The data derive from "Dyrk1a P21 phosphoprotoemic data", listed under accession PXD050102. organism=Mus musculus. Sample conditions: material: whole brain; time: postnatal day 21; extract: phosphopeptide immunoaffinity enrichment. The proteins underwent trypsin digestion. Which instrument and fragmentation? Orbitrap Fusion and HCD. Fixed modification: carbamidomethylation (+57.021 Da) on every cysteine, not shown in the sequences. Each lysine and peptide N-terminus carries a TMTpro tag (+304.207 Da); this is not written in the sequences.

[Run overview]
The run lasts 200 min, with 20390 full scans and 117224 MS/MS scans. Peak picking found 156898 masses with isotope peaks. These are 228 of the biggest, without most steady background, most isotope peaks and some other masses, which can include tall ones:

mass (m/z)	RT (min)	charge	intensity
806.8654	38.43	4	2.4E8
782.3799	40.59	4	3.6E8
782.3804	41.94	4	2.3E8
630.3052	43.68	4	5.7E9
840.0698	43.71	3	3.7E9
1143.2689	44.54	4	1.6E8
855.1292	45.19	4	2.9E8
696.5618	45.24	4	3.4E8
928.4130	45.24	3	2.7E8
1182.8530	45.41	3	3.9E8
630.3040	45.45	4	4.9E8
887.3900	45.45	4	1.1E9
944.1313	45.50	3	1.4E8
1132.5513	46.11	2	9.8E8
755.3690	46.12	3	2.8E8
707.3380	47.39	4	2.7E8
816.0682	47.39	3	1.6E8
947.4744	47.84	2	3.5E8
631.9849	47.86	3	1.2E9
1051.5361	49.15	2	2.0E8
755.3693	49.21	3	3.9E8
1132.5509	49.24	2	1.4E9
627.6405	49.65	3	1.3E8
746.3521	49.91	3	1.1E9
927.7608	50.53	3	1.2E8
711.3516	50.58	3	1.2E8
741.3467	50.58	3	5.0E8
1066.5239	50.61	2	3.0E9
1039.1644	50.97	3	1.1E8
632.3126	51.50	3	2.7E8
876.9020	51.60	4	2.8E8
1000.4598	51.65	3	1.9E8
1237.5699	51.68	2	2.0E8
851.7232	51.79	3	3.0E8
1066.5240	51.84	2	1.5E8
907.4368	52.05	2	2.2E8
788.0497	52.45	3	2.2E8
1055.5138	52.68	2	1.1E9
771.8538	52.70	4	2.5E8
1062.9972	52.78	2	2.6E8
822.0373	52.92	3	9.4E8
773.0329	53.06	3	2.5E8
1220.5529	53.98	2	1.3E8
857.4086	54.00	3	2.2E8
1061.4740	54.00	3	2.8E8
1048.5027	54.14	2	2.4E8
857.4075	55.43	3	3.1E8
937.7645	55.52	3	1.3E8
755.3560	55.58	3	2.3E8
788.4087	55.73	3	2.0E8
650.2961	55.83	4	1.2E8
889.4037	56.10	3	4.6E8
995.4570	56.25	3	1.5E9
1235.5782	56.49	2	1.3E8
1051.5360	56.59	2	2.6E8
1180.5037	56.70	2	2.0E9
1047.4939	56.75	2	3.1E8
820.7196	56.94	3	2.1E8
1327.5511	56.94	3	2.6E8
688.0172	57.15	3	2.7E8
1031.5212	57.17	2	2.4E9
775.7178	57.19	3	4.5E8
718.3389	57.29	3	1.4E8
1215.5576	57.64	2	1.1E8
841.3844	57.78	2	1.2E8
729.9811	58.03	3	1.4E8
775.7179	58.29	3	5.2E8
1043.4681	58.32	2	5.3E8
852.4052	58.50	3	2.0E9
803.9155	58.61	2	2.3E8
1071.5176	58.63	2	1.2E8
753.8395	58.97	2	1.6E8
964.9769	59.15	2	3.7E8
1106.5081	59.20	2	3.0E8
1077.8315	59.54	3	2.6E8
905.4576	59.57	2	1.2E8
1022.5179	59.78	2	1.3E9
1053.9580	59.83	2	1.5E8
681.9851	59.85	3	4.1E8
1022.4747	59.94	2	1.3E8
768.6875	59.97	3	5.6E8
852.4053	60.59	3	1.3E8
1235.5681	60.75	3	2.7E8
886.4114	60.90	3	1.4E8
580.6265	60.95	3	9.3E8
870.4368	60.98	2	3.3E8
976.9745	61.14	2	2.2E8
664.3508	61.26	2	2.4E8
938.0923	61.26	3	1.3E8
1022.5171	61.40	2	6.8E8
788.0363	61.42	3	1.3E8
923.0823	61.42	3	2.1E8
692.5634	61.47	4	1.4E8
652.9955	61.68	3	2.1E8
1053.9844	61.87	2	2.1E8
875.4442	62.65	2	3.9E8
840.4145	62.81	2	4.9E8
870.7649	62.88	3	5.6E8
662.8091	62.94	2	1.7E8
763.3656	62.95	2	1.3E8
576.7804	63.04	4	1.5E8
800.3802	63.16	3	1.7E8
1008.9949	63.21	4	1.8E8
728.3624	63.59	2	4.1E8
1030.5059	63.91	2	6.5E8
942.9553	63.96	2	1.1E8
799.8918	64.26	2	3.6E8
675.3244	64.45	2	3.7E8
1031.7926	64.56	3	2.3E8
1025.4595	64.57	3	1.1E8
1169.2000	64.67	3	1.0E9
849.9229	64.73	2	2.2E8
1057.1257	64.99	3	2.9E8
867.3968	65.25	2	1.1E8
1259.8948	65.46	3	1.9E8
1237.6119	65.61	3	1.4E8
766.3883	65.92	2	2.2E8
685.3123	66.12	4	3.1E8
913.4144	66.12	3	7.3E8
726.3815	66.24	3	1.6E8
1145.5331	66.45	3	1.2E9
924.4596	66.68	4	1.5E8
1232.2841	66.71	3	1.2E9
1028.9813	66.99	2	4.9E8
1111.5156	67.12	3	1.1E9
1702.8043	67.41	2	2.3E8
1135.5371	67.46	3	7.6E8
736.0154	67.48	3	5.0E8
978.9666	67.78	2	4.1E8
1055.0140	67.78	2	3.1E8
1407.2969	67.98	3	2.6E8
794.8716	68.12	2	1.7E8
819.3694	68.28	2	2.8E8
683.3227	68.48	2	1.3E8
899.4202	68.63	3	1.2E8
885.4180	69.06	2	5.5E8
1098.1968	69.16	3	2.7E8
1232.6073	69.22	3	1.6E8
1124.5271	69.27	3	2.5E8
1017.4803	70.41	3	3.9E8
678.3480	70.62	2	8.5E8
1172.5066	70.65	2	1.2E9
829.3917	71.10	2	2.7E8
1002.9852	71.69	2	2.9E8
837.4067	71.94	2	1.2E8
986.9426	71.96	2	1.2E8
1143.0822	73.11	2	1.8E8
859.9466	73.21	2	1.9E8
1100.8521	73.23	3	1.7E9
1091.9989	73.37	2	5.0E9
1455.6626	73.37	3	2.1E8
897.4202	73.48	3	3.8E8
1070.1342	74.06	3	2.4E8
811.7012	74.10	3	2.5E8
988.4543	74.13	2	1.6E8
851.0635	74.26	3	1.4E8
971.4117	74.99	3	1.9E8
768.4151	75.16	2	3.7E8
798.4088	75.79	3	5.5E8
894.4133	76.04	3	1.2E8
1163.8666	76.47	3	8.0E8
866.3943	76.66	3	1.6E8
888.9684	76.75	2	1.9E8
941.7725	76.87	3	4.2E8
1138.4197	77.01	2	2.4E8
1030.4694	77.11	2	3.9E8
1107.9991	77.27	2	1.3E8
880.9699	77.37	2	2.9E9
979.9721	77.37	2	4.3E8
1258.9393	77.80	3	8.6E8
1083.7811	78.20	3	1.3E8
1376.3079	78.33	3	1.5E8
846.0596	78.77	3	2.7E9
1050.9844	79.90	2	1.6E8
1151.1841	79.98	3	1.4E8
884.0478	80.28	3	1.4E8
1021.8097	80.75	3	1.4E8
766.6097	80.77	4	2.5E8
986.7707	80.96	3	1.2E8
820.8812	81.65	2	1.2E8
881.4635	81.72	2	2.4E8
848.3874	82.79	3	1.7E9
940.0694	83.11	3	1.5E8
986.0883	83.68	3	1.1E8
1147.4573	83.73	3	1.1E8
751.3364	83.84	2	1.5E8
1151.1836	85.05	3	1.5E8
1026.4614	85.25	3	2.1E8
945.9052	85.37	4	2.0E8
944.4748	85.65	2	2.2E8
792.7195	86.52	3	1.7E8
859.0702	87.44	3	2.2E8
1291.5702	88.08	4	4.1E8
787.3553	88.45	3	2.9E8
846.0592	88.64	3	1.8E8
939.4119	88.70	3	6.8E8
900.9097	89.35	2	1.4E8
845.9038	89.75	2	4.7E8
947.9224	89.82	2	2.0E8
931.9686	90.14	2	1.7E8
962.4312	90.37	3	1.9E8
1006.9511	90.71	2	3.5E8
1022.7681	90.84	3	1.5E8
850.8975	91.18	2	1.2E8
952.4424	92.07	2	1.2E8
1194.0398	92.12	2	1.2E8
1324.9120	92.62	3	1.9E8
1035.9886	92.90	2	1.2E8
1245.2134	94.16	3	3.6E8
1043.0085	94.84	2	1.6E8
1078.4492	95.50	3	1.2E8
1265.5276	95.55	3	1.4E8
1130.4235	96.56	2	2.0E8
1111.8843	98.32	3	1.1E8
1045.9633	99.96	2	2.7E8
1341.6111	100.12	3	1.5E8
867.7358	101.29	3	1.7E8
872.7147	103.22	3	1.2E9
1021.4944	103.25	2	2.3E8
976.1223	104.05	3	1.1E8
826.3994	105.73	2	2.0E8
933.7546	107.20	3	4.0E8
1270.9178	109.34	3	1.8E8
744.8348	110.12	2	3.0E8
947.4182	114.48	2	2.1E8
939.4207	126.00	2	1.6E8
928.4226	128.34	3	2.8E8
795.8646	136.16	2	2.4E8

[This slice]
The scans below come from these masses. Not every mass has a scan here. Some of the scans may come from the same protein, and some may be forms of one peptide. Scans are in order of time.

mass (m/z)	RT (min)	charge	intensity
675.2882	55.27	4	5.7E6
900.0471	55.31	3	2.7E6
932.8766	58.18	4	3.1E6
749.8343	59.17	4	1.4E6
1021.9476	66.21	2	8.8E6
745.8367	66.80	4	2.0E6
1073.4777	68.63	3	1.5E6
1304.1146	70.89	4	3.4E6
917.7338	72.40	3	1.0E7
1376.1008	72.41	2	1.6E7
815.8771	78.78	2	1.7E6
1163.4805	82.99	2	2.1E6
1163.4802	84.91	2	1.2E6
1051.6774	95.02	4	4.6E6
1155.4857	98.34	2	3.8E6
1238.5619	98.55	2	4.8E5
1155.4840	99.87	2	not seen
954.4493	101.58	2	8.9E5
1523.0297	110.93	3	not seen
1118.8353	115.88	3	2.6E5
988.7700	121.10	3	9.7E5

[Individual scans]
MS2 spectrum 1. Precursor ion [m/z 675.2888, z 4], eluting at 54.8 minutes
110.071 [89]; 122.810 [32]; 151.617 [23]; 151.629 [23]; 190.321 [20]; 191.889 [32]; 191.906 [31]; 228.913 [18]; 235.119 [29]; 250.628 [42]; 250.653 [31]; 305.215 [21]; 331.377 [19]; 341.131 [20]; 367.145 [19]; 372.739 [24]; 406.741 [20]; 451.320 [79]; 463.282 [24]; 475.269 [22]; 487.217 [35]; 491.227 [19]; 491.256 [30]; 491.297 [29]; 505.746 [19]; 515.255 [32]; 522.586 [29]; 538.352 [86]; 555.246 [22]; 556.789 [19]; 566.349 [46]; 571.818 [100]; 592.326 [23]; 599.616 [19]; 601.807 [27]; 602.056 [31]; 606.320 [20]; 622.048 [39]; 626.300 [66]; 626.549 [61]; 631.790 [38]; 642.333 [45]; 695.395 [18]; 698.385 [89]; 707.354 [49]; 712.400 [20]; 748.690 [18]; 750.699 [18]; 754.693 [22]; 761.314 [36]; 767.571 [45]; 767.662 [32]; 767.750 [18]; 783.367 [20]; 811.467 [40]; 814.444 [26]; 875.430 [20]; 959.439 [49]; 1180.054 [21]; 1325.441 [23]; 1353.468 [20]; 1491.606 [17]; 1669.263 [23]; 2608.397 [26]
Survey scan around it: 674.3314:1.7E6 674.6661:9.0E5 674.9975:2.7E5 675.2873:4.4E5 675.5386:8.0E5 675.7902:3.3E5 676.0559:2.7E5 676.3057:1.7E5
Identified fragments: y1 +K (451.320) | y2 +S (538.352) | y3 +C (698.385) | y4 +L (811.467) | y7^2 +PPH (571.818) | y10^3 +PHS[Phospho] (515.255) | b2 +GT (463.282) | b3 +E (592.326) | b4 +D (707.354) | imm(H) (110.071) | intact tag (305.215)
Top hit: GTEDGS[Phospho]GS[Phospho]PHS[Phospho]PPHLCSK
Confidence: probable, 95%

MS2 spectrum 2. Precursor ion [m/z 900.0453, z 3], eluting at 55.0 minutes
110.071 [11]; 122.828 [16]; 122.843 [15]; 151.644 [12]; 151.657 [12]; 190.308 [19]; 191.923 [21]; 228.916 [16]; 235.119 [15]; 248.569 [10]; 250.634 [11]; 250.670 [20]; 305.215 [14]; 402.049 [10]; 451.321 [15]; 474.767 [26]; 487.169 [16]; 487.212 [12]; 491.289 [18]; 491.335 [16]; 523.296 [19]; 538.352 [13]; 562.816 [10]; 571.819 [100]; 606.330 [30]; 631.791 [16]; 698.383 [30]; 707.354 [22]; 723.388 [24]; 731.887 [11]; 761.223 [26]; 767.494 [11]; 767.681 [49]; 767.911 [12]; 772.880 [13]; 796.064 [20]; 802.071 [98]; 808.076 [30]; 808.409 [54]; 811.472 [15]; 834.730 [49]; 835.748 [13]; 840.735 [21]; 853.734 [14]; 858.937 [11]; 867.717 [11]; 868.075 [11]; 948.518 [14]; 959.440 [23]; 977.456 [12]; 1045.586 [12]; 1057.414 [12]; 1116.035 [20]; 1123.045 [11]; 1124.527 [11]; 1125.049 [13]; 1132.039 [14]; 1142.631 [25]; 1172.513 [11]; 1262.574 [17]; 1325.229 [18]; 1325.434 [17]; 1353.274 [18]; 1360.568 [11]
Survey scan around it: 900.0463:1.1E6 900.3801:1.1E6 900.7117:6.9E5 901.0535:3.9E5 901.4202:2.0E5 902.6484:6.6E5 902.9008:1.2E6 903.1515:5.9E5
Same neutral mass as scan 1, in a different charge state and at about the same time. Recurring here: scan 1's b4, y1, y2, y3, y4 and y7^2.
Identified fragments: y1 +K (451.321) | y2 +S (538.352) | y3 +C (698.383) | y4 +L (811.472) | y5 +H (948.518) | y5^2 (474.767) | y6 +P (1045.586) | y6^2 (523.296) | y7 +P (1142.631) | y7^2 (571.819) | b4 (707.354) | y7-H2O^2 (562.816) | y8-H3PO4^2 (606.330) | y10-H3PO4^2 (723.388) | b8-H3PO4 (1057.414) | imm(H) (110.071) | intact tag (305.215)
Top hit: GTEDGS[Phospho]GS[Phospho]PHS[Phospho]PPHLCSK
Confidence: probable, 95%

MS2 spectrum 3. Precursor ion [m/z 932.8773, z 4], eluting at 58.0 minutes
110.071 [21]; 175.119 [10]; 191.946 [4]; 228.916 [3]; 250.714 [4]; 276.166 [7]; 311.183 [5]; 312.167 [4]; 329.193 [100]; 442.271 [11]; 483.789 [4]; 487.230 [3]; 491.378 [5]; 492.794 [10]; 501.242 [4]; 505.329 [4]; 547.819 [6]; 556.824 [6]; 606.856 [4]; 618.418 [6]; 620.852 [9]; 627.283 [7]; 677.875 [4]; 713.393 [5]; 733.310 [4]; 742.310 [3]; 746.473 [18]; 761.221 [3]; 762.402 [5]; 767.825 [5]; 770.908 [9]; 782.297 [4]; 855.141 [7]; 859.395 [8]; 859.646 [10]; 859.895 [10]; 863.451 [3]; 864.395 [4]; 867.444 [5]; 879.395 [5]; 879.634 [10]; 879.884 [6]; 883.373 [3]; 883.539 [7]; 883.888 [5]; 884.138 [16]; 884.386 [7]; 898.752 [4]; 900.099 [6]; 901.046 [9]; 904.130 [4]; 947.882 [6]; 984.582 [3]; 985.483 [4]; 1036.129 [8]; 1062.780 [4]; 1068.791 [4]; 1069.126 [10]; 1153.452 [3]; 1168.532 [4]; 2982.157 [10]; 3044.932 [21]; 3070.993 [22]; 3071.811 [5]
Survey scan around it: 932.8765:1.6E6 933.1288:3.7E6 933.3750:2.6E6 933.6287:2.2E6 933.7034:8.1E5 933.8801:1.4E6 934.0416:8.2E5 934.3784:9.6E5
Identified fragments: y1 +R (175.119) | y3 +PG (329.193) | y5 +GD (501.242) | b2 +LS (505.329) | b3 +L (618.418) | b4 +Q (746.473) | b5 +H (883.539) | b5^2 (442.271) | b6 +T (984.582) | b6^2 (492.794) | b7^2 +Q (556.824) | b8^2 +Q (620.852) | b9^2 +N (677.875) | b10^2 +A (713.393) | b11^2 +D (770.908) | b13^2 +GQ (863.451) | b15^2 +ED (985.483) | y3-H2O (311.183) | y3-NH3 (312.167) | y7-H3PO4 (627.283) | y8-H3PO4 (742.310) | b6-H2O^2 (483.789) | b7-H2O^2 (547.819) | imm(H) (110.071)
Top hit: LSLQHTQQNADGQEDGES[Phospho]ERNS[Phospho]DGS[Phospho]GDPGR
Confidence: likely, 80%

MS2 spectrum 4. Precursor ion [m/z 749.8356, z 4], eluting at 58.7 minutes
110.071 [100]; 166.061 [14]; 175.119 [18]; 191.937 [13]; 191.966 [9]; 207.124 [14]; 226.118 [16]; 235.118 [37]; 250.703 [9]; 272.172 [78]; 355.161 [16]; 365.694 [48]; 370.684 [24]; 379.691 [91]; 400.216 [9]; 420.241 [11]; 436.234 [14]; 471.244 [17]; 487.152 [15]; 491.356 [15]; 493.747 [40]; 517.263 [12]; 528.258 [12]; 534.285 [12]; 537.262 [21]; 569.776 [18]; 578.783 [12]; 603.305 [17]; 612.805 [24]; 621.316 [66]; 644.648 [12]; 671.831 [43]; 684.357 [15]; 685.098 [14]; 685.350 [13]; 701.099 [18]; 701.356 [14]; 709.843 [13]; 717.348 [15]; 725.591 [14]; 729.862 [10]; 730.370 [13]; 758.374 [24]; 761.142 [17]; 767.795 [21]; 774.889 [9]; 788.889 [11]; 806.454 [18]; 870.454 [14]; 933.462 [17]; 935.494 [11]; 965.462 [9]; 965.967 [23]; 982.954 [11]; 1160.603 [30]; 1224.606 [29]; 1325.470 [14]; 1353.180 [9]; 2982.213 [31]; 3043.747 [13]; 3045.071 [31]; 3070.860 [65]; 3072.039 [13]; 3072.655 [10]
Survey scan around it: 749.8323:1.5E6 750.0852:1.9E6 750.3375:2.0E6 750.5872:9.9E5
Identified fragments: y1 +R (175.119) | y2 +P (272.172) | b1 +D (420.241) | b3 +GG (534.285) | b4 +S (621.316) | b5 +H (758.374) | b5^2 (379.691) | b6^2 +I (436.234) | b7^2 +D (493.747) | y8-H3PO4 (870.454) | y11-H3PO4 (1224.606) | y11-H3PO4^2 (612.805) | y13-H3PO4^2 (729.862) | b4-H2O (603.305) | b5-H2O^2 (370.684) | b8-H3PO4^2 (528.258) | b9-H3PO4^2 (578.783) | b11-H3PO4^2 (671.831) | b13-H3PO4^2 (788.889) | b16-H3PO4^2 (965.967) | internal-PH-CO (207.124) | internal-PQ (226.118) | internal-PH (235.118) | internal-PQE (355.161) | imm(H) (110.071) | y13-H3PO4^2 iso1 (730.370)
Top hit: DGGSHIDS[Phospho]TVSPHPQEPM[Oxidation]LTAS[Phospho]PR
Confidence: possible, 45%
Runners-up: DGGSHIDST[Phospho]VSPHPQEPM[Oxidation]LTAS[Phospho]PR, unlikely, 20%; DGGSHIDSTVS[Phospho]PHPQEPM[Oxidation]LTAS[Phospho]PR, unlikely, 20%

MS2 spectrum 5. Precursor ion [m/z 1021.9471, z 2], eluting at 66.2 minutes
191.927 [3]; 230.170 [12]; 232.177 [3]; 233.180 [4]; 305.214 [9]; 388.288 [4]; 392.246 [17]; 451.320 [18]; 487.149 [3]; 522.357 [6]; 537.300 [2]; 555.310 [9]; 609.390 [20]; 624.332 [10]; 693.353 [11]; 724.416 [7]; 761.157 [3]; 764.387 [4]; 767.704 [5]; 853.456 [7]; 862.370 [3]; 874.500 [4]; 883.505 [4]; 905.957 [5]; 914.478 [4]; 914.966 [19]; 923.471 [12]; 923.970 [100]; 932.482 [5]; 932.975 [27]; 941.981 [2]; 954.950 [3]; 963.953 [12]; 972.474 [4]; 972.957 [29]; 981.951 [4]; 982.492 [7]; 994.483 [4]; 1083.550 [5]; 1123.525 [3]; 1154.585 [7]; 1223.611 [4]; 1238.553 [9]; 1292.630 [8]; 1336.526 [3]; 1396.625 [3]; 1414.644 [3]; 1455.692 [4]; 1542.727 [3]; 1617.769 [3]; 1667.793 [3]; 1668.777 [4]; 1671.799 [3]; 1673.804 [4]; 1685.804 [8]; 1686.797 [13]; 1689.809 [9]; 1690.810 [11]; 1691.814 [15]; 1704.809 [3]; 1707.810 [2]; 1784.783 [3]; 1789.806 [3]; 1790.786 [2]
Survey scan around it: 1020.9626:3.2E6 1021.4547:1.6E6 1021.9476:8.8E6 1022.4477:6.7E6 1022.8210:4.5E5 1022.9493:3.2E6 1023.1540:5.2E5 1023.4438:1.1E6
Identified fragments: y1 +K (451.320) | y2 +A (522.357) | y3 +S (609.390) | y4 +D (724.416) | y5 +E (853.456) | y7 +TE (1083.550) | y8 +A (1154.585) | b1 +S (392.246) | b2 +Y (555.310) | y9-H3PO4 (1223.611) | b2-H2O (537.300) | b3-H3PO4 (624.332) | b5-H3PO4 (862.370) | b9-H3PO4 (1336.526) | parent-H3PO4^2 (972.957) | intact tag (305.214)
Top hit: SYS[Phospho]S[Phospho]ATEEDSAK
Confidence: confident, 99%

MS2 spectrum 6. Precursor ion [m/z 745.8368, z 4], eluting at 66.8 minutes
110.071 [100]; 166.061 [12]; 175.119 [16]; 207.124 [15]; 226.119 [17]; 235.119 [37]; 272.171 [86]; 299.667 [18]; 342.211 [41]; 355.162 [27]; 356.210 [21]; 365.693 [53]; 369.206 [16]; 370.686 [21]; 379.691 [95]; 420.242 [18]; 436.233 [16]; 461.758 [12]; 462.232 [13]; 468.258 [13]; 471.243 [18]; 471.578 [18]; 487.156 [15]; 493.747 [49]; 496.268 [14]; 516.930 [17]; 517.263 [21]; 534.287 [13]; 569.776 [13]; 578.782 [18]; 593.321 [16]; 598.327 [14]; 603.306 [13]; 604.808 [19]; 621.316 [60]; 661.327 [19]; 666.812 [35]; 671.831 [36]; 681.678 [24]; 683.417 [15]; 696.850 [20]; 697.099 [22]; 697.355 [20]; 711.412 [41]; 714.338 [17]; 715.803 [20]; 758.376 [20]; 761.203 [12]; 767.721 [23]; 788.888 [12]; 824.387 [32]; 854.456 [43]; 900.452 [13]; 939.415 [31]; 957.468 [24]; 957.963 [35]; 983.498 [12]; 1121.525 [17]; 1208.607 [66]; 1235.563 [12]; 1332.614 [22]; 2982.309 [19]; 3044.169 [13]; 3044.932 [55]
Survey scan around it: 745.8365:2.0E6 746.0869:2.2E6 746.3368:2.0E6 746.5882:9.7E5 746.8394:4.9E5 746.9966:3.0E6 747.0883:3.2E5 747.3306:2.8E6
Identified fragments: y1 +R (175.119) | y2 +P (272.171) | b1 +D (420.242) | b3 +GG (534.287) | b4 +S (621.316) | b5 +H (758.376) | b5^2 (379.691) | b6^2 +I (436.233) | b7^2 +D (493.747) | b20^3 (824.387) | y8-H3PO4 (854.456) | y9-H3PO4 (983.498) | y11-H3PO4 (1208.607) | y11-H3PO4^2 (604.808) | b4-H2O (603.306) | b5-H2O^2 (370.686) | b9-H3PO4^2 (578.782) | b11-H3PO4^2 (671.831) | b13-H3PO4^2 (788.888) | a4 (593.321) | internal-PH-CO (207.124) | internal-PQ (226.119) | internal-PH (235.119) | internal-PQE (355.162) | imm(H) (110.071)
Top hit: DGGSHIDS[Phospho]TVSPHPQEPMLTAS[Phospho]PR
Confidence: possible, 40%
Runners-up: DGGSHIDST[Phospho]VSPHPQEPMLTAS[Phospho]PR, unlikely, 25%; DGGSHIDSTVS[Phospho]PHPQEPMLTAS[Phospho]PR, unlikely, 15%; DGGSHIDS[Phospho]TVSPHPQEPMLT[Phospho]ASPR, unlikely, 5%

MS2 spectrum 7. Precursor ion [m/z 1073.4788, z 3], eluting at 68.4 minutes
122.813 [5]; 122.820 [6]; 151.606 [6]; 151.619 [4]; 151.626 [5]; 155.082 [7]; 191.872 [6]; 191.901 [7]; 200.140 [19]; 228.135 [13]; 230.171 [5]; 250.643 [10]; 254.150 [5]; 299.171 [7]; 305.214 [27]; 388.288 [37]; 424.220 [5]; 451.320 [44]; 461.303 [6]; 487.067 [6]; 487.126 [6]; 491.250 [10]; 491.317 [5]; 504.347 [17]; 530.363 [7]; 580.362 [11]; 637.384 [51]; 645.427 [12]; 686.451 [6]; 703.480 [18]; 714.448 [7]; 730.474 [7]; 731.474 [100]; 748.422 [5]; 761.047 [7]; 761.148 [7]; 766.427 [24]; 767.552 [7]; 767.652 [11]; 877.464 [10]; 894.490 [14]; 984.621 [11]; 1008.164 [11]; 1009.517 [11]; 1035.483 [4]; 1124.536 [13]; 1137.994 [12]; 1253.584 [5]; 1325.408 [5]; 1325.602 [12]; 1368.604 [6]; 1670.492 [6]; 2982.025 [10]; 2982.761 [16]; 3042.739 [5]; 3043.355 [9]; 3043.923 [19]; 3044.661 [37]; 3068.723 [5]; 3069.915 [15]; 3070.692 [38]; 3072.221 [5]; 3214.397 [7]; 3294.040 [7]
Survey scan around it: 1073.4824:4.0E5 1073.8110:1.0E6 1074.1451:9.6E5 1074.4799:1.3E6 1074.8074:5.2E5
Identified fragments: none made
Top hit: no confident match

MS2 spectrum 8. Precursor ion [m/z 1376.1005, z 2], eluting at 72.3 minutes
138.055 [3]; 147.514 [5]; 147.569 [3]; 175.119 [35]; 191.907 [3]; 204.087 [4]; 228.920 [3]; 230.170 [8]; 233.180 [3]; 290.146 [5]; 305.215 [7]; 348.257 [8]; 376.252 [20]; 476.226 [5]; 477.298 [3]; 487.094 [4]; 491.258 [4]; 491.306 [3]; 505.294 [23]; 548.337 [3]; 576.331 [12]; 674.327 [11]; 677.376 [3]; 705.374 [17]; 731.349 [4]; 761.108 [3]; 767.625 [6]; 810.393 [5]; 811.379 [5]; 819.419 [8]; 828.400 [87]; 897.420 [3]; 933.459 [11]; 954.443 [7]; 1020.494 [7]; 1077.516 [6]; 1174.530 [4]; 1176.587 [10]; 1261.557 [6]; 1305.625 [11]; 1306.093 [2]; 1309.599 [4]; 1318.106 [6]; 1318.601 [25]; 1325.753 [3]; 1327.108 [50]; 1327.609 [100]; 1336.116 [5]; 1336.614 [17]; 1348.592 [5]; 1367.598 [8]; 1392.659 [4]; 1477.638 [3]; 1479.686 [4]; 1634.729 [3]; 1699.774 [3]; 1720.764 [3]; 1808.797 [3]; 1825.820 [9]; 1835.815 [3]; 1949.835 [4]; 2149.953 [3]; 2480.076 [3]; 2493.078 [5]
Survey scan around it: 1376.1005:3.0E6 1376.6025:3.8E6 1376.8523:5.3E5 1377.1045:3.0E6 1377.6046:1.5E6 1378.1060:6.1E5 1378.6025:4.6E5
Identified fragments: y1 +R (175.119) | y2 +D (290.146) | y3 +W (476.226) | y5 +PT (674.327) | y6 +G (731.349) | y7 +P (828.400) | b1 +A (376.252) | b2 +E (505.294) | b3 +A (576.331) | b4 +E (705.374) | b5 +N (819.419) | b6 +N (933.459) | b7 +S (1020.494) | b8 +G (1077.516) | b9 +V (1176.587) | b10 +E (1305.625) | b11 +S (1392.659) | b12 +S (1479.686) | b14 +GY (1699.774) | y7-H2O (810.393) | y7-NH3 (811.379) | y8-H3PO4 (897.420) | y9-H3PO4 (954.443) | y11-H3PO4 (1174.530) | y12-H3PO4 (1261.557) | y13-H3PO4 (1348.592) | y14-H3PO4 (1477.638) | y17-H3PO4 (1720.764) | b16-H3PO4 (1825.820) | a1 (348.257) | a2 (477.298) | a3 (548.337) | a4 (677.376) | parent-H3PO4^2 (1327.108) | intact tag (305.215) | parent-H3PO4^2 iso1 (1327.609)
Top hit: AEAENNSGVESSGYGS[Phospho]PGPTWDR
Confidence: confident, 99%

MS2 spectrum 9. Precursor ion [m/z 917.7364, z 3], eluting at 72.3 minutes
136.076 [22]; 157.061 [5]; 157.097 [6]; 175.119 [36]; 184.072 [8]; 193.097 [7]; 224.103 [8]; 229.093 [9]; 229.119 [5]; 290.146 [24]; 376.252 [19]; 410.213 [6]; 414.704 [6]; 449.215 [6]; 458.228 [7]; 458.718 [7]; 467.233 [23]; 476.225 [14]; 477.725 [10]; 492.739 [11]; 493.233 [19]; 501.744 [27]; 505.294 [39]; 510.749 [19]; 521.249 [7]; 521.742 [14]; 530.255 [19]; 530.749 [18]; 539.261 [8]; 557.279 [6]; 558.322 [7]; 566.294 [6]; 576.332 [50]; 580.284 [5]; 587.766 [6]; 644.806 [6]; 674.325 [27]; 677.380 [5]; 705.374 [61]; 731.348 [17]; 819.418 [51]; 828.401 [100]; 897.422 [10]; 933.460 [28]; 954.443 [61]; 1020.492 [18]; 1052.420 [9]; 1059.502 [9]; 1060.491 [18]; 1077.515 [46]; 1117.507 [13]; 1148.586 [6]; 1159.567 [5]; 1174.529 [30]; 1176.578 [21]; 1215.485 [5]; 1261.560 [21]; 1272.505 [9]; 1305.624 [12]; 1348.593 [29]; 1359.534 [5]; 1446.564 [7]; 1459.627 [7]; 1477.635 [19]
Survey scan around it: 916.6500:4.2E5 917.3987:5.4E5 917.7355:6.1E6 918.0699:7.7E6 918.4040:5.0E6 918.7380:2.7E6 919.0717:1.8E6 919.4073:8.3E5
The same neutral mass as scan 8, at another charge and at about the same time. Shared peaks include scan 8's b9, b10, y1, y2, y3, y5, y6 and y7.
Identified fragments: y1 +R (175.119) | y2 +D (290.146) | y3 +W (476.225) | y5 +PT (674.325) | y6 +G (731.348) | y7 +P (828.401) | y7^2 (414.704) | y9 +GS[Phospho] (1052.420) | y10 +Y (1215.485) | y11 +G (1272.505) | y12 +S (1359.534) | y13 +S (1446.564) | b1 +A (376.252) | b2 +E (505.294) | b3 +A (576.332) | b4 +E (705.374) | b5 +N (819.418) | b6 +N (933.460) | b7 +S (1020.492) | b8 +G (1077.515) | b9 +V (1176.578) | b10 +E (1305.624) | y8-H3PO4 (897.422) | y8-H3PO4^2 (449.215) | y9-H3PO4 (954.443) | y9-H3PO4^2 (477.725) | y10-H3PO4 (1117.507) | y11-H3PO4 (1174.529) | y11-H3PO4^2 (587.766) | y12-H3PO4 (1261.560) | y13-H3PO4 (1348.593) | y14-H3PO4 (1477.635) | b3-H2O (558.322) | b8-H2O (1059.502) | b8-NH3 (1060.491) | a4 (677.380) | a9 (1148.586) | internal-GV (157.097) | internal-NN (229.093) | internal-VE (229.119) | internal-PGPTW (539.261) | imm(Y) (136.076)
Top hit: AEAENNSGVESSGYGS[Phospho]PGPTWDR
Confidence: confident, 99%

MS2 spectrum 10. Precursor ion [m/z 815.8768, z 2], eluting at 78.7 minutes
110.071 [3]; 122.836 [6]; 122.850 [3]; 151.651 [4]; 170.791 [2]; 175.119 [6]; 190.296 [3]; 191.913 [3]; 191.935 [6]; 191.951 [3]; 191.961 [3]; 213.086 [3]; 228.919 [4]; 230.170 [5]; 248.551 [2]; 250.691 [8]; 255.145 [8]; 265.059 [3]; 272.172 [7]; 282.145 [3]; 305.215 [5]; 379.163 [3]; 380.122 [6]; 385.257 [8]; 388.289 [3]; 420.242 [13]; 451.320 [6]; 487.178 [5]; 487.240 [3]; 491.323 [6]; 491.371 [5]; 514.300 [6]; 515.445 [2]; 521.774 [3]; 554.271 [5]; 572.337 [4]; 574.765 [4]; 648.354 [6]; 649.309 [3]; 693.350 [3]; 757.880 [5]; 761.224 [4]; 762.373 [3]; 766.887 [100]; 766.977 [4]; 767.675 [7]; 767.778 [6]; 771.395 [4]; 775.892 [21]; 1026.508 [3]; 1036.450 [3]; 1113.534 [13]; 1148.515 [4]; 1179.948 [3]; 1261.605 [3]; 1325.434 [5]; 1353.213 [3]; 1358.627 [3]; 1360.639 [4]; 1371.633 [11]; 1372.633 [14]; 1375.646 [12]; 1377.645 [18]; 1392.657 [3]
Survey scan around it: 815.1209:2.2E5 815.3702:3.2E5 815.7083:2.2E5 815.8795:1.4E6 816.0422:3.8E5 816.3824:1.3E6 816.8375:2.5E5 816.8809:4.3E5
Identified fragments: y1 +R (175.119) | y2 +P (272.172) | y3 +L (385.257) | y4 +E (514.300) | y6 +QE (771.395) | b1 +D (420.242) | b3 +SW (693.350) | y2-NH3 (255.145) | y8-H3PO4 (1026.508) | y9-H3PO4 (1113.534) | b4-H3PO4 (762.373) | b7-H3PO4 (1148.515) | b8-H3PO4 (1261.605) | parent-H3PO4^2 (766.887) | intact tag (305.215)
Top hit: DSWS[Phospho]QEELPR
Confidence: confident, 98%

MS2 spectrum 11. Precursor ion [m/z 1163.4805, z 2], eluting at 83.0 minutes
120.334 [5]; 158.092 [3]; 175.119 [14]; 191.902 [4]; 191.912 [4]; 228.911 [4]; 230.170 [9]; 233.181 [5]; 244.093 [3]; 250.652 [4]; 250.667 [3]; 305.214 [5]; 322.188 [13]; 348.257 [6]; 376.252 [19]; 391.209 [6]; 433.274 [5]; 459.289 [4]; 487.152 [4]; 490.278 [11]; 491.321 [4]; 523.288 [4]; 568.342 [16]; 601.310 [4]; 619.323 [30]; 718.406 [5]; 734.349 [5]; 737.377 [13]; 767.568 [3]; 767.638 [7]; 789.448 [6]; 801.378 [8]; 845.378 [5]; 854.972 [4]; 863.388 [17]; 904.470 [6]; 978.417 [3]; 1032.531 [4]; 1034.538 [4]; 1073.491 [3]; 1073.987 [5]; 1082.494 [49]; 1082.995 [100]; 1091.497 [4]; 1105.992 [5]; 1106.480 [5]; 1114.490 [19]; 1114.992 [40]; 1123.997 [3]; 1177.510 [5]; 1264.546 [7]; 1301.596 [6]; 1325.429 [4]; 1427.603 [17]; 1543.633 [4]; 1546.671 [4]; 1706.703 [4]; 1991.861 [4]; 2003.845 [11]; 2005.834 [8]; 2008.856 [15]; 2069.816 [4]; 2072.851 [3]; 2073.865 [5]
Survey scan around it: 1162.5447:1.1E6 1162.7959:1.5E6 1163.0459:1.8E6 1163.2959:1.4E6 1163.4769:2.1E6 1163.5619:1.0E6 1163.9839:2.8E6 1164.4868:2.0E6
Identified fragments: y1 +R (175.119) | y2 +F (322.188) | b1 +A (376.252) | b2 +M[Oxidation] (523.288) | b4 +YD (801.378) | y1-NH3 (158.092) | y3-H3PO4 (391.209) | y4-H3PO4 (490.278) | y5-H3PO4 (619.323) | y6-H3PO4 (734.349) | y7-H3PO4 (863.388) | y8-H3PO4 (978.417) | y9-H3PO4 (1106.480) | y10-H3PO4 (1177.510) | y11-H3PO4 (1264.546) | y12-H3PO4 (1427.603) | b2-CH4SO (459.289) | b4-CH4SO (737.377) | b9-CH4SO (1301.596) | a1 (348.257) | parent-H3PO4^2 (1114.490) | intact tag (305.214) | parent-H3PO4^2 iso1 (1114.992)
Top hit: AM[Oxidation]YDYSAQDEDEVS[Phospho]FR
Confidence: confident, 99%

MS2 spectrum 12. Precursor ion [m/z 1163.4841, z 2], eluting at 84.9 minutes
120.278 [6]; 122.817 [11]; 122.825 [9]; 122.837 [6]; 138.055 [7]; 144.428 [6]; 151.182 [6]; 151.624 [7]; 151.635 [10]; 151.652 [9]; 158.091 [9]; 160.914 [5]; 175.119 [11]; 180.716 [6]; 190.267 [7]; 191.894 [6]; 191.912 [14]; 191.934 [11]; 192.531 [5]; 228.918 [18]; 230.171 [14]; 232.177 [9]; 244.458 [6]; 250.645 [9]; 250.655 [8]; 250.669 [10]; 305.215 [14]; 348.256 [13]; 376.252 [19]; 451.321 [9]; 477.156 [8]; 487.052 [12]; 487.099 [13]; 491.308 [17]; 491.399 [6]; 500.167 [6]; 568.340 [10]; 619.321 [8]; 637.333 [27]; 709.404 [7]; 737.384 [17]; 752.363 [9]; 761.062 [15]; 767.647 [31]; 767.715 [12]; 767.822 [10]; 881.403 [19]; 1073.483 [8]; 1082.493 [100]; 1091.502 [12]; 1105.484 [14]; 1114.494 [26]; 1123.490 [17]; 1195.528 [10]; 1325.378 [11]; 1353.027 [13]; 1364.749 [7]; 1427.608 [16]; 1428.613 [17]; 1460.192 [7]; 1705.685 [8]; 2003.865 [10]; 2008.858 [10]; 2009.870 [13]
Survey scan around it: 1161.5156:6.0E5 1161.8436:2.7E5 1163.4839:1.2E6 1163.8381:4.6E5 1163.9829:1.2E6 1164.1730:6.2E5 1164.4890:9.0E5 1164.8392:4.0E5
Identified fragments: y1 +R (175.119) | y5 (637.333) | y6 +D (752.363) | y7 +E (881.403) | y10 +AQD (1195.528) | b1 +A (376.252) | y1-NH3 (158.091) | y5-H2O (619.321) | y12-H3PO4 (1427.608) | b4-CH4SO (737.384) | a1 (348.256) | parent-H3PO4^2 (1114.494) | intact tag (305.215) | y12-H3PO4 iso1 (1428.613)
Top hit: AM[Oxidation]YDYS[Phospho]AQDEDEVSFR
Confidence: probable, 95%

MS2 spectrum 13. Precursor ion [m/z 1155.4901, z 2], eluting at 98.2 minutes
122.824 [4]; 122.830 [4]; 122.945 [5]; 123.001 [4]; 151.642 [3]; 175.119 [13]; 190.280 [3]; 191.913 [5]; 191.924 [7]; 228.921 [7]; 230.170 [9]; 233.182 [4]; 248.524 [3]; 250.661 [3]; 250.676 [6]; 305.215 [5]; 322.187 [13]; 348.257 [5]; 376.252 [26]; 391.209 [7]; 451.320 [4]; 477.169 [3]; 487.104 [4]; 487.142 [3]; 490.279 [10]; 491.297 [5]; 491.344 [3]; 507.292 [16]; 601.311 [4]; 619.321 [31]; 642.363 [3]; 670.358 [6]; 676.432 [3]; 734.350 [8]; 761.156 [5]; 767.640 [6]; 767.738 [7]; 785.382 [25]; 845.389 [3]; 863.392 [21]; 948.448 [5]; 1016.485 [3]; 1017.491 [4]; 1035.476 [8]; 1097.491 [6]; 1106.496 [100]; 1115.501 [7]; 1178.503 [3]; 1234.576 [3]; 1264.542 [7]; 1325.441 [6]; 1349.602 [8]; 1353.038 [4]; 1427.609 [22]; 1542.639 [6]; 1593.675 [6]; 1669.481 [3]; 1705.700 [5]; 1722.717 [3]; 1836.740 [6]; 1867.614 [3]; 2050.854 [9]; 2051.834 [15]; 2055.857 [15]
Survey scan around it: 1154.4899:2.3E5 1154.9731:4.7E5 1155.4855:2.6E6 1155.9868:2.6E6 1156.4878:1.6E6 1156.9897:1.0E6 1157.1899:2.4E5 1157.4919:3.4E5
Compared with scan 11, this peptide measures about 15.98 Da lighter. Shared peaks include that scan's b1, y1 and y2. Shifted by that mass: that scan's b4 to 785.382.
Identified fragments: y1 +R (175.119) | y2 +F (322.187) | b1 +A (376.252) | b2 +M (507.292) | b3 +Y (670.358) | b4 +D (785.382) | b5 +Y (948.448) | b6 +S (1035.476) | b8 +AQ (1234.576) | b9 +D (1349.602) | b11 +ED (1593.675) | b12 +E (1722.717) | y3-H3PO4 (391.209) | y4-H3PO4 (490.279) | y5-H3PO4 (619.321) | y6-H3PO4 (734.350) | y7-H3PO4 (863.392) | y11-H3PO4 (1264.542) | y12-H3PO4 (1427.609) | y13-H3PO4 (1542.639) | y15-H3PO4 (1836.740) | b12-NH3 (1705.700) | a1 (348.257) | a3 (642.363) | intact tag (305.215)
Top hit: AMYDYSAQDEDEVS[Phospho]FR
Confidence: confident, 99%

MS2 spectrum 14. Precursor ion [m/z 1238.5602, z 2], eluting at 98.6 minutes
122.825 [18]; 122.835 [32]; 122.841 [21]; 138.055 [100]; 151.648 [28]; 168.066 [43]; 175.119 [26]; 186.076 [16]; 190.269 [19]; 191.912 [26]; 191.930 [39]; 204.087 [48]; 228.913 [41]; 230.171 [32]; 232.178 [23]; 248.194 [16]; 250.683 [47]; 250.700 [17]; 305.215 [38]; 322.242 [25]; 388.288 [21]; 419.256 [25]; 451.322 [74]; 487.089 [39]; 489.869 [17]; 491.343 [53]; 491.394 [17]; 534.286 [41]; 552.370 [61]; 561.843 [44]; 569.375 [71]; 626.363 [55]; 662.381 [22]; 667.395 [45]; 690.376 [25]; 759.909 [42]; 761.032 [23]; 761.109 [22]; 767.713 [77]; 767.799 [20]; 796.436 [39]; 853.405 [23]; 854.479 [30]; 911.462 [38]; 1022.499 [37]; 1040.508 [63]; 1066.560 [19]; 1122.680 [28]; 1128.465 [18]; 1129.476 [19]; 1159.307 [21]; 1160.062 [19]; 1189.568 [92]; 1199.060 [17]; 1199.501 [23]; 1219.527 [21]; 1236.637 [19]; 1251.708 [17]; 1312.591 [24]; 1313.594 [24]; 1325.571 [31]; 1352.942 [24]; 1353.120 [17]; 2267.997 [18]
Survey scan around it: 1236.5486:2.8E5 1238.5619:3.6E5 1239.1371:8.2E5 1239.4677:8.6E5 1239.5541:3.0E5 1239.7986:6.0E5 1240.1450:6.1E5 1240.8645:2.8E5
Identified fragments: y1 +R (175.119) | y5 (569.375) | b5 (853.405) | b7 +CD (1128.465) | b8 +A (1199.501) | b9 +L (1312.591) | y8-H3PO4 (854.479) | y10-H3PO4 (1066.560) | parent-H3PO4^2 (1189.568) | intact tag (305.215) | b7 iso1 (1129.476) | b9 iso1 (1313.594)
Top hit: SSVCDCDALPDSES[Phospho]PLLAR
Confidence: likely, 75%
Runners-up: SSVCDCDALPDS[Phospho]ESPLLAR, unlikely, 10%

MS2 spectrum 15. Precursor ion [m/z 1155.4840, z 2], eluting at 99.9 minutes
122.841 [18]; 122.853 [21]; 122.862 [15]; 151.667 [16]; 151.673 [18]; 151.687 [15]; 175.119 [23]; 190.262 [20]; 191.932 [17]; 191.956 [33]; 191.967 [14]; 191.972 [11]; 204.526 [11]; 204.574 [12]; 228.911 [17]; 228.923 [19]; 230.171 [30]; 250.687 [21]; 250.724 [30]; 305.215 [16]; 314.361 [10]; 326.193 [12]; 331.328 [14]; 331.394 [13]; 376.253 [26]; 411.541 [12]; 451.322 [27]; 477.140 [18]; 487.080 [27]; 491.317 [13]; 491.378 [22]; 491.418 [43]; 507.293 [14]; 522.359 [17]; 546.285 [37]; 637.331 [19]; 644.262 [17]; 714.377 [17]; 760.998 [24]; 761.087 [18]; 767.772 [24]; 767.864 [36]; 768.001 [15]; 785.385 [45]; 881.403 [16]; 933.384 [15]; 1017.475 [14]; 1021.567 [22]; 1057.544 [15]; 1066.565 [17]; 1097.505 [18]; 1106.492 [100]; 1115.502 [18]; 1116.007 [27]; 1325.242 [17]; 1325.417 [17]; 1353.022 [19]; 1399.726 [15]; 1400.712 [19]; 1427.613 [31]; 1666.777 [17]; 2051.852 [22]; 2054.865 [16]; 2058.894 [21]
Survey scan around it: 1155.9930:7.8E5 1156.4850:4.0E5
The same precursor as scan 13, but 2 min later. A modification may sit on another residue here, which would move the fragments between the two sites. Recurring here: that scan's b1, b2, b4 and y1.
Identified fragments: y1 +R (175.119) | y5 (637.331) | y7 +ED (881.403) | b1 +A (376.253) | b2 +M (507.293) | b4 +YD (785.385) | y12-H3PO4 (1427.613) | b6-H3PO4 (1017.475) | parent-H3PO4^2 (1106.492) | intact tag (305.215)
Top hit: AMYDYS[Phospho]AQDEDEVSFR
Confidence: probable, 90%

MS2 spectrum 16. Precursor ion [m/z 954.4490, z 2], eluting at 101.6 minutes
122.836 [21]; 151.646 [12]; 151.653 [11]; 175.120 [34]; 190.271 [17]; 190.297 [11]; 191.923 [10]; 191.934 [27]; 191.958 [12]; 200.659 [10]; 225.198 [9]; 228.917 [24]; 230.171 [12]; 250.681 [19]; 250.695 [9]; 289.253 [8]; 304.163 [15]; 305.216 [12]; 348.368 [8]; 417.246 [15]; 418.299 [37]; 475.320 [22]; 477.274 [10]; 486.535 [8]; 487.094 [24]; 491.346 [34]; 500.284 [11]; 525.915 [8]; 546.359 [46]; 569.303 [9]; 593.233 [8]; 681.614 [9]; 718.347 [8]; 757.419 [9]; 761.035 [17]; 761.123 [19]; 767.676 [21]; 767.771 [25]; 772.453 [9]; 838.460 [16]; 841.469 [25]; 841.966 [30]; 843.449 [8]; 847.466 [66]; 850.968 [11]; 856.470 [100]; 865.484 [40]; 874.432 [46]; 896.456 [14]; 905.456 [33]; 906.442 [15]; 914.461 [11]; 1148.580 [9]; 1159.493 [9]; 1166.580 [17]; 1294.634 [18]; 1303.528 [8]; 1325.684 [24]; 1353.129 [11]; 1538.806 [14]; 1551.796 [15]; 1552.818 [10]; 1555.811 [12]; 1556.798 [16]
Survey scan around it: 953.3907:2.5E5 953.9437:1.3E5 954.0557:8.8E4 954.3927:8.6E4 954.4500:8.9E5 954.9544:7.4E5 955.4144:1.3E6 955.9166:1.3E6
Identified fragments: y1 +R (175.120) | y2 +E (304.163) | y3 +L (417.246) | b1 +L (418.299) | b2 +G (475.320) | b3 +A (546.359) | b5 +PE (772.453) | y4-H3PO4 (500.284) | y7-H3PO4 (757.419) | parent-H3PO4^2 (905.456) | intact tag (305.216)
Top hit: LGAPENS[Phospho]GIST[Phospho]LER
Confidence: probable, 85%
Runners-up: LGAPENS[Phospho]GIS[Phospho]TLER, unlikely, 10%

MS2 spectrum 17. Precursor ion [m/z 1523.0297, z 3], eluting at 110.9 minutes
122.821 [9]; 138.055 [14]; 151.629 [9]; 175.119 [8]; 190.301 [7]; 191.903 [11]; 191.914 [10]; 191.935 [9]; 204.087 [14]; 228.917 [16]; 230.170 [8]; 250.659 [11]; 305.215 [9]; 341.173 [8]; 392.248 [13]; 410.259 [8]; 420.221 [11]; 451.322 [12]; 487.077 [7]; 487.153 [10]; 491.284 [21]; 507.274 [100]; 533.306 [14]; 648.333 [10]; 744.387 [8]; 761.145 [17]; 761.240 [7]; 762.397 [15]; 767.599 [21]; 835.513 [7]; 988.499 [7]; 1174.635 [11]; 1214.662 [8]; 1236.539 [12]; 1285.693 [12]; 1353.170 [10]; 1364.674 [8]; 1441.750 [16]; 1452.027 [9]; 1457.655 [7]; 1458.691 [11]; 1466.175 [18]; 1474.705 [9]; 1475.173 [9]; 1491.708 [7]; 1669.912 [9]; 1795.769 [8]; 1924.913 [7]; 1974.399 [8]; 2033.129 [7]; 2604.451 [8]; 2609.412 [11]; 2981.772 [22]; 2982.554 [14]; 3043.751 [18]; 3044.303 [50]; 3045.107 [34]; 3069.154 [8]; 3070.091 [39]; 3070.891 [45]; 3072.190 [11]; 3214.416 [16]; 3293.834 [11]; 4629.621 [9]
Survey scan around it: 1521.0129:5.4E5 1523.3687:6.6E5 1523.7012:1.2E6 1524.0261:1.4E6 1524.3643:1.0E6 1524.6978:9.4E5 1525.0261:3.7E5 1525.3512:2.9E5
Identified fragments: y1 +R (175.119) | y4 +SAS (420.221) | y5 +L (533.306) | y6 +D (648.333) | y11 (1236.539) | b1 +S (392.248) | b10 (1364.674) | y25-H3PO4^2 (1466.175) | intact tag (305.215)
Top hit: SNGPT[Phospho]PELLASSPPDNKS[Phospho]PDEATAADQESEDDLSASR
Confidence: unlikely, 20%
Runners-up: SNGPT[Phospho]PELLASS[Phospho]PPDNKSPDEATAADQESEDDLSASR, unlikely, 15%; SNGPTPELLASS[Phospho]PPDNKS[Phospho]PDEATAADQESEDDLSASR, unlikely, 5%; SNGPT[Phospho]PELLASSPPDNKSPDEAT[Phospho]AADQESEDDLSASR, unlikely, 5%

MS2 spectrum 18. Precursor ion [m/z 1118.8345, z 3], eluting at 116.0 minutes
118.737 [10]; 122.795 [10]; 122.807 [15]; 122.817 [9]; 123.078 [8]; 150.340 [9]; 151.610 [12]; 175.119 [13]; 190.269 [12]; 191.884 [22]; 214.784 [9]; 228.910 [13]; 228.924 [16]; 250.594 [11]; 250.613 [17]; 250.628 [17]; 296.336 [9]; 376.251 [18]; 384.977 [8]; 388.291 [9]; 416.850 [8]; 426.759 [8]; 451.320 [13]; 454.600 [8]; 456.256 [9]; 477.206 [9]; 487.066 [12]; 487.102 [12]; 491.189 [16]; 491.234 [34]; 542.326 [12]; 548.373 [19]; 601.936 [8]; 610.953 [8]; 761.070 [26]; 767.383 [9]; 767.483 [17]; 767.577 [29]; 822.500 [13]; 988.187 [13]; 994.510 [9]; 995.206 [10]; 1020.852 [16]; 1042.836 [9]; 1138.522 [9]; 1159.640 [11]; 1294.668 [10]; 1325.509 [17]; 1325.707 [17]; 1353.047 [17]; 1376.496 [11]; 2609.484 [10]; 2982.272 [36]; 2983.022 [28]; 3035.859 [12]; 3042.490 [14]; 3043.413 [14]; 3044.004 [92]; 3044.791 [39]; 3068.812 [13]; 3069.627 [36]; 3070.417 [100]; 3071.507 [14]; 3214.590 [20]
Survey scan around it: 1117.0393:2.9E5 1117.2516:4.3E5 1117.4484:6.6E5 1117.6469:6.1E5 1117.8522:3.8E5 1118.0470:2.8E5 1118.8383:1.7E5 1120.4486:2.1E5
Identified fragments: none made
Top hit: unassigned

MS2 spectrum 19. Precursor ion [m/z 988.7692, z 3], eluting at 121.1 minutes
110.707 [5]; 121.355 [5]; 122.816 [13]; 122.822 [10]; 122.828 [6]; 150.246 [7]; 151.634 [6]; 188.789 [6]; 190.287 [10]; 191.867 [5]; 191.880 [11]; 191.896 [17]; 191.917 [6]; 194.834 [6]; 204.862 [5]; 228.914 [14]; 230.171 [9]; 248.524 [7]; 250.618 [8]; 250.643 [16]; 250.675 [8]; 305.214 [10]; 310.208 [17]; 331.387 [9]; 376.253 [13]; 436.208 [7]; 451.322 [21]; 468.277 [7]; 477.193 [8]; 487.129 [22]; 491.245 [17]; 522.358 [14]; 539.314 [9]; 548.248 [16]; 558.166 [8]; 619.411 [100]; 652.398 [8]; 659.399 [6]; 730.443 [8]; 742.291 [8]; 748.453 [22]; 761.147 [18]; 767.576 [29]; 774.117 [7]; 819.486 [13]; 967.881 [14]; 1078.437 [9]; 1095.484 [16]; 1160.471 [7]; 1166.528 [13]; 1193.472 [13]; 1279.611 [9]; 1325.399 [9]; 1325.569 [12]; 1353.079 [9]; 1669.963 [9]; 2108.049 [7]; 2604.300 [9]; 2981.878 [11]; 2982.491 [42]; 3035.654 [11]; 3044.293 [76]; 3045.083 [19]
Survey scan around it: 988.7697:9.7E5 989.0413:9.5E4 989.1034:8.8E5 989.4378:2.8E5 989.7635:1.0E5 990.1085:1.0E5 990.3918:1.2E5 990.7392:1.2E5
Identified fragments: y1 +K (451.322) | y2 +A (522.358) | y3 +P (619.411) | y3^2 (310.208) | y4 +E (748.453) | y5 +A (819.486) | b1 +Y (468.277) | b2 +A (539.314) | b7 (1078.437) | b8 +D (1193.472) | y4-H2O (730.443) | b8-H3PO4 (1095.484) | b9-H3PO4 (1166.528) | b10-H3PO4 (1279.611) | intact tag (305.214)
Top hit: YAGS[Phospho]GEEDALS[Phospho]EEDDLAEPAK
Confidence: confident, 99%

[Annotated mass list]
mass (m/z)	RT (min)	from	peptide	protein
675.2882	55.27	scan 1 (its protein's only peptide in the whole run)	GTEDGS[Phospho]GS[Phospho]PHS[Phospho]PPHLCSK	Wnk1 (rests on one peptide)
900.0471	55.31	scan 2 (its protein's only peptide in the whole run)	GTEDGS[Phospho]GS[Phospho]PHS[Phospho]PPHLCSK	Wnk1 (rests on one peptide)
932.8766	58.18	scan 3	LSLQHTQQNADGQEDGES[Phospho]ERNS[Phospho]DGS[Phospho]GDPGR (uncertain)	Nos1ap, if the peptide is right
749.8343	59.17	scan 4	DGGSHIDS[Phospho]TVSPHPQEPM[Oxidation]LTAS[Phospho]PR (site uncertain)	Nos1ap
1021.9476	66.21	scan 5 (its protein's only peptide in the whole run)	SYS[Phospho]S[Phospho]ATEEDSAK	Srek1ip1 (rests on one peptide)
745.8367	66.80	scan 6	DGGSHIDS[Phospho]TVSPHPQEPMLTAS[Phospho]PR (site uncertain)	Nos1ap
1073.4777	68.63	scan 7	unassigned	-
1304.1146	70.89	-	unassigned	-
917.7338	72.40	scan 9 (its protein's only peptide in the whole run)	AEAENNSGVESSGYGS[Phospho]PGPTWDR	Dhx9 (or a close relative) (rests on one peptide)
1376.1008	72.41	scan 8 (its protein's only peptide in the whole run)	AEAENNSGVESSGYGS[Phospho]PGPTWDR	Dhx9 (or a close relative) (rests on one peptide)
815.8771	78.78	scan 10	DSWS[Phospho]QEELPR	Nos1ap
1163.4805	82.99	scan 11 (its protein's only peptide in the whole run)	AM[Oxidation]YDYSAQDEDEVS[Phospho]FR	Nebl (rests on one peptide)
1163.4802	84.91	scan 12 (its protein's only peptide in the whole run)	AM[Oxidation]YDYS[Phospho]AQDEDEVSFR	Nebl (rests on one peptide)
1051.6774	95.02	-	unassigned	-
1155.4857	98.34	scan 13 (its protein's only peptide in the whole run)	AMYDYSAQDEDEVS[Phospho]FR	Nebl (rests on one peptide)
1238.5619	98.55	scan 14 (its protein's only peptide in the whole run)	SSVCDCDALPDSES[Phospho]PLLAR (site uncertain)	Nuak1 (rests on one peptide)
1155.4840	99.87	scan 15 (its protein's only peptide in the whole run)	AMYDYS[Phospho]AQDEDEVSFR	Nebl (rests on one peptide)
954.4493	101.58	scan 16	LGAPENS[Phospho]GIST[Phospho]LER (site uncertain)	Farp1
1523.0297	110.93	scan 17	SNGPT[Phospho]PELLASSPPDNKS[Phospho]PDEATAADQESEDDLSASR (only a guess)	Farp1, if the peptide is right
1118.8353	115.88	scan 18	unassigned	-
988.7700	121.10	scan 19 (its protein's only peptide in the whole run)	YAGS[Phospho]GEEDALS[Phospho]EEDDLAEPAK	Tut7 (rests on one peptide)

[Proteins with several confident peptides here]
- Scans 4, 6 and 10: 2 peptides of Carboxyl-terminal PDZ ligand of neuronal nitric oxide synthase protein (Nos1ap, Q9D3A8). These scans cover residues 241-264 and 474-483 of its 503 residues. Scan 3 may belong here too.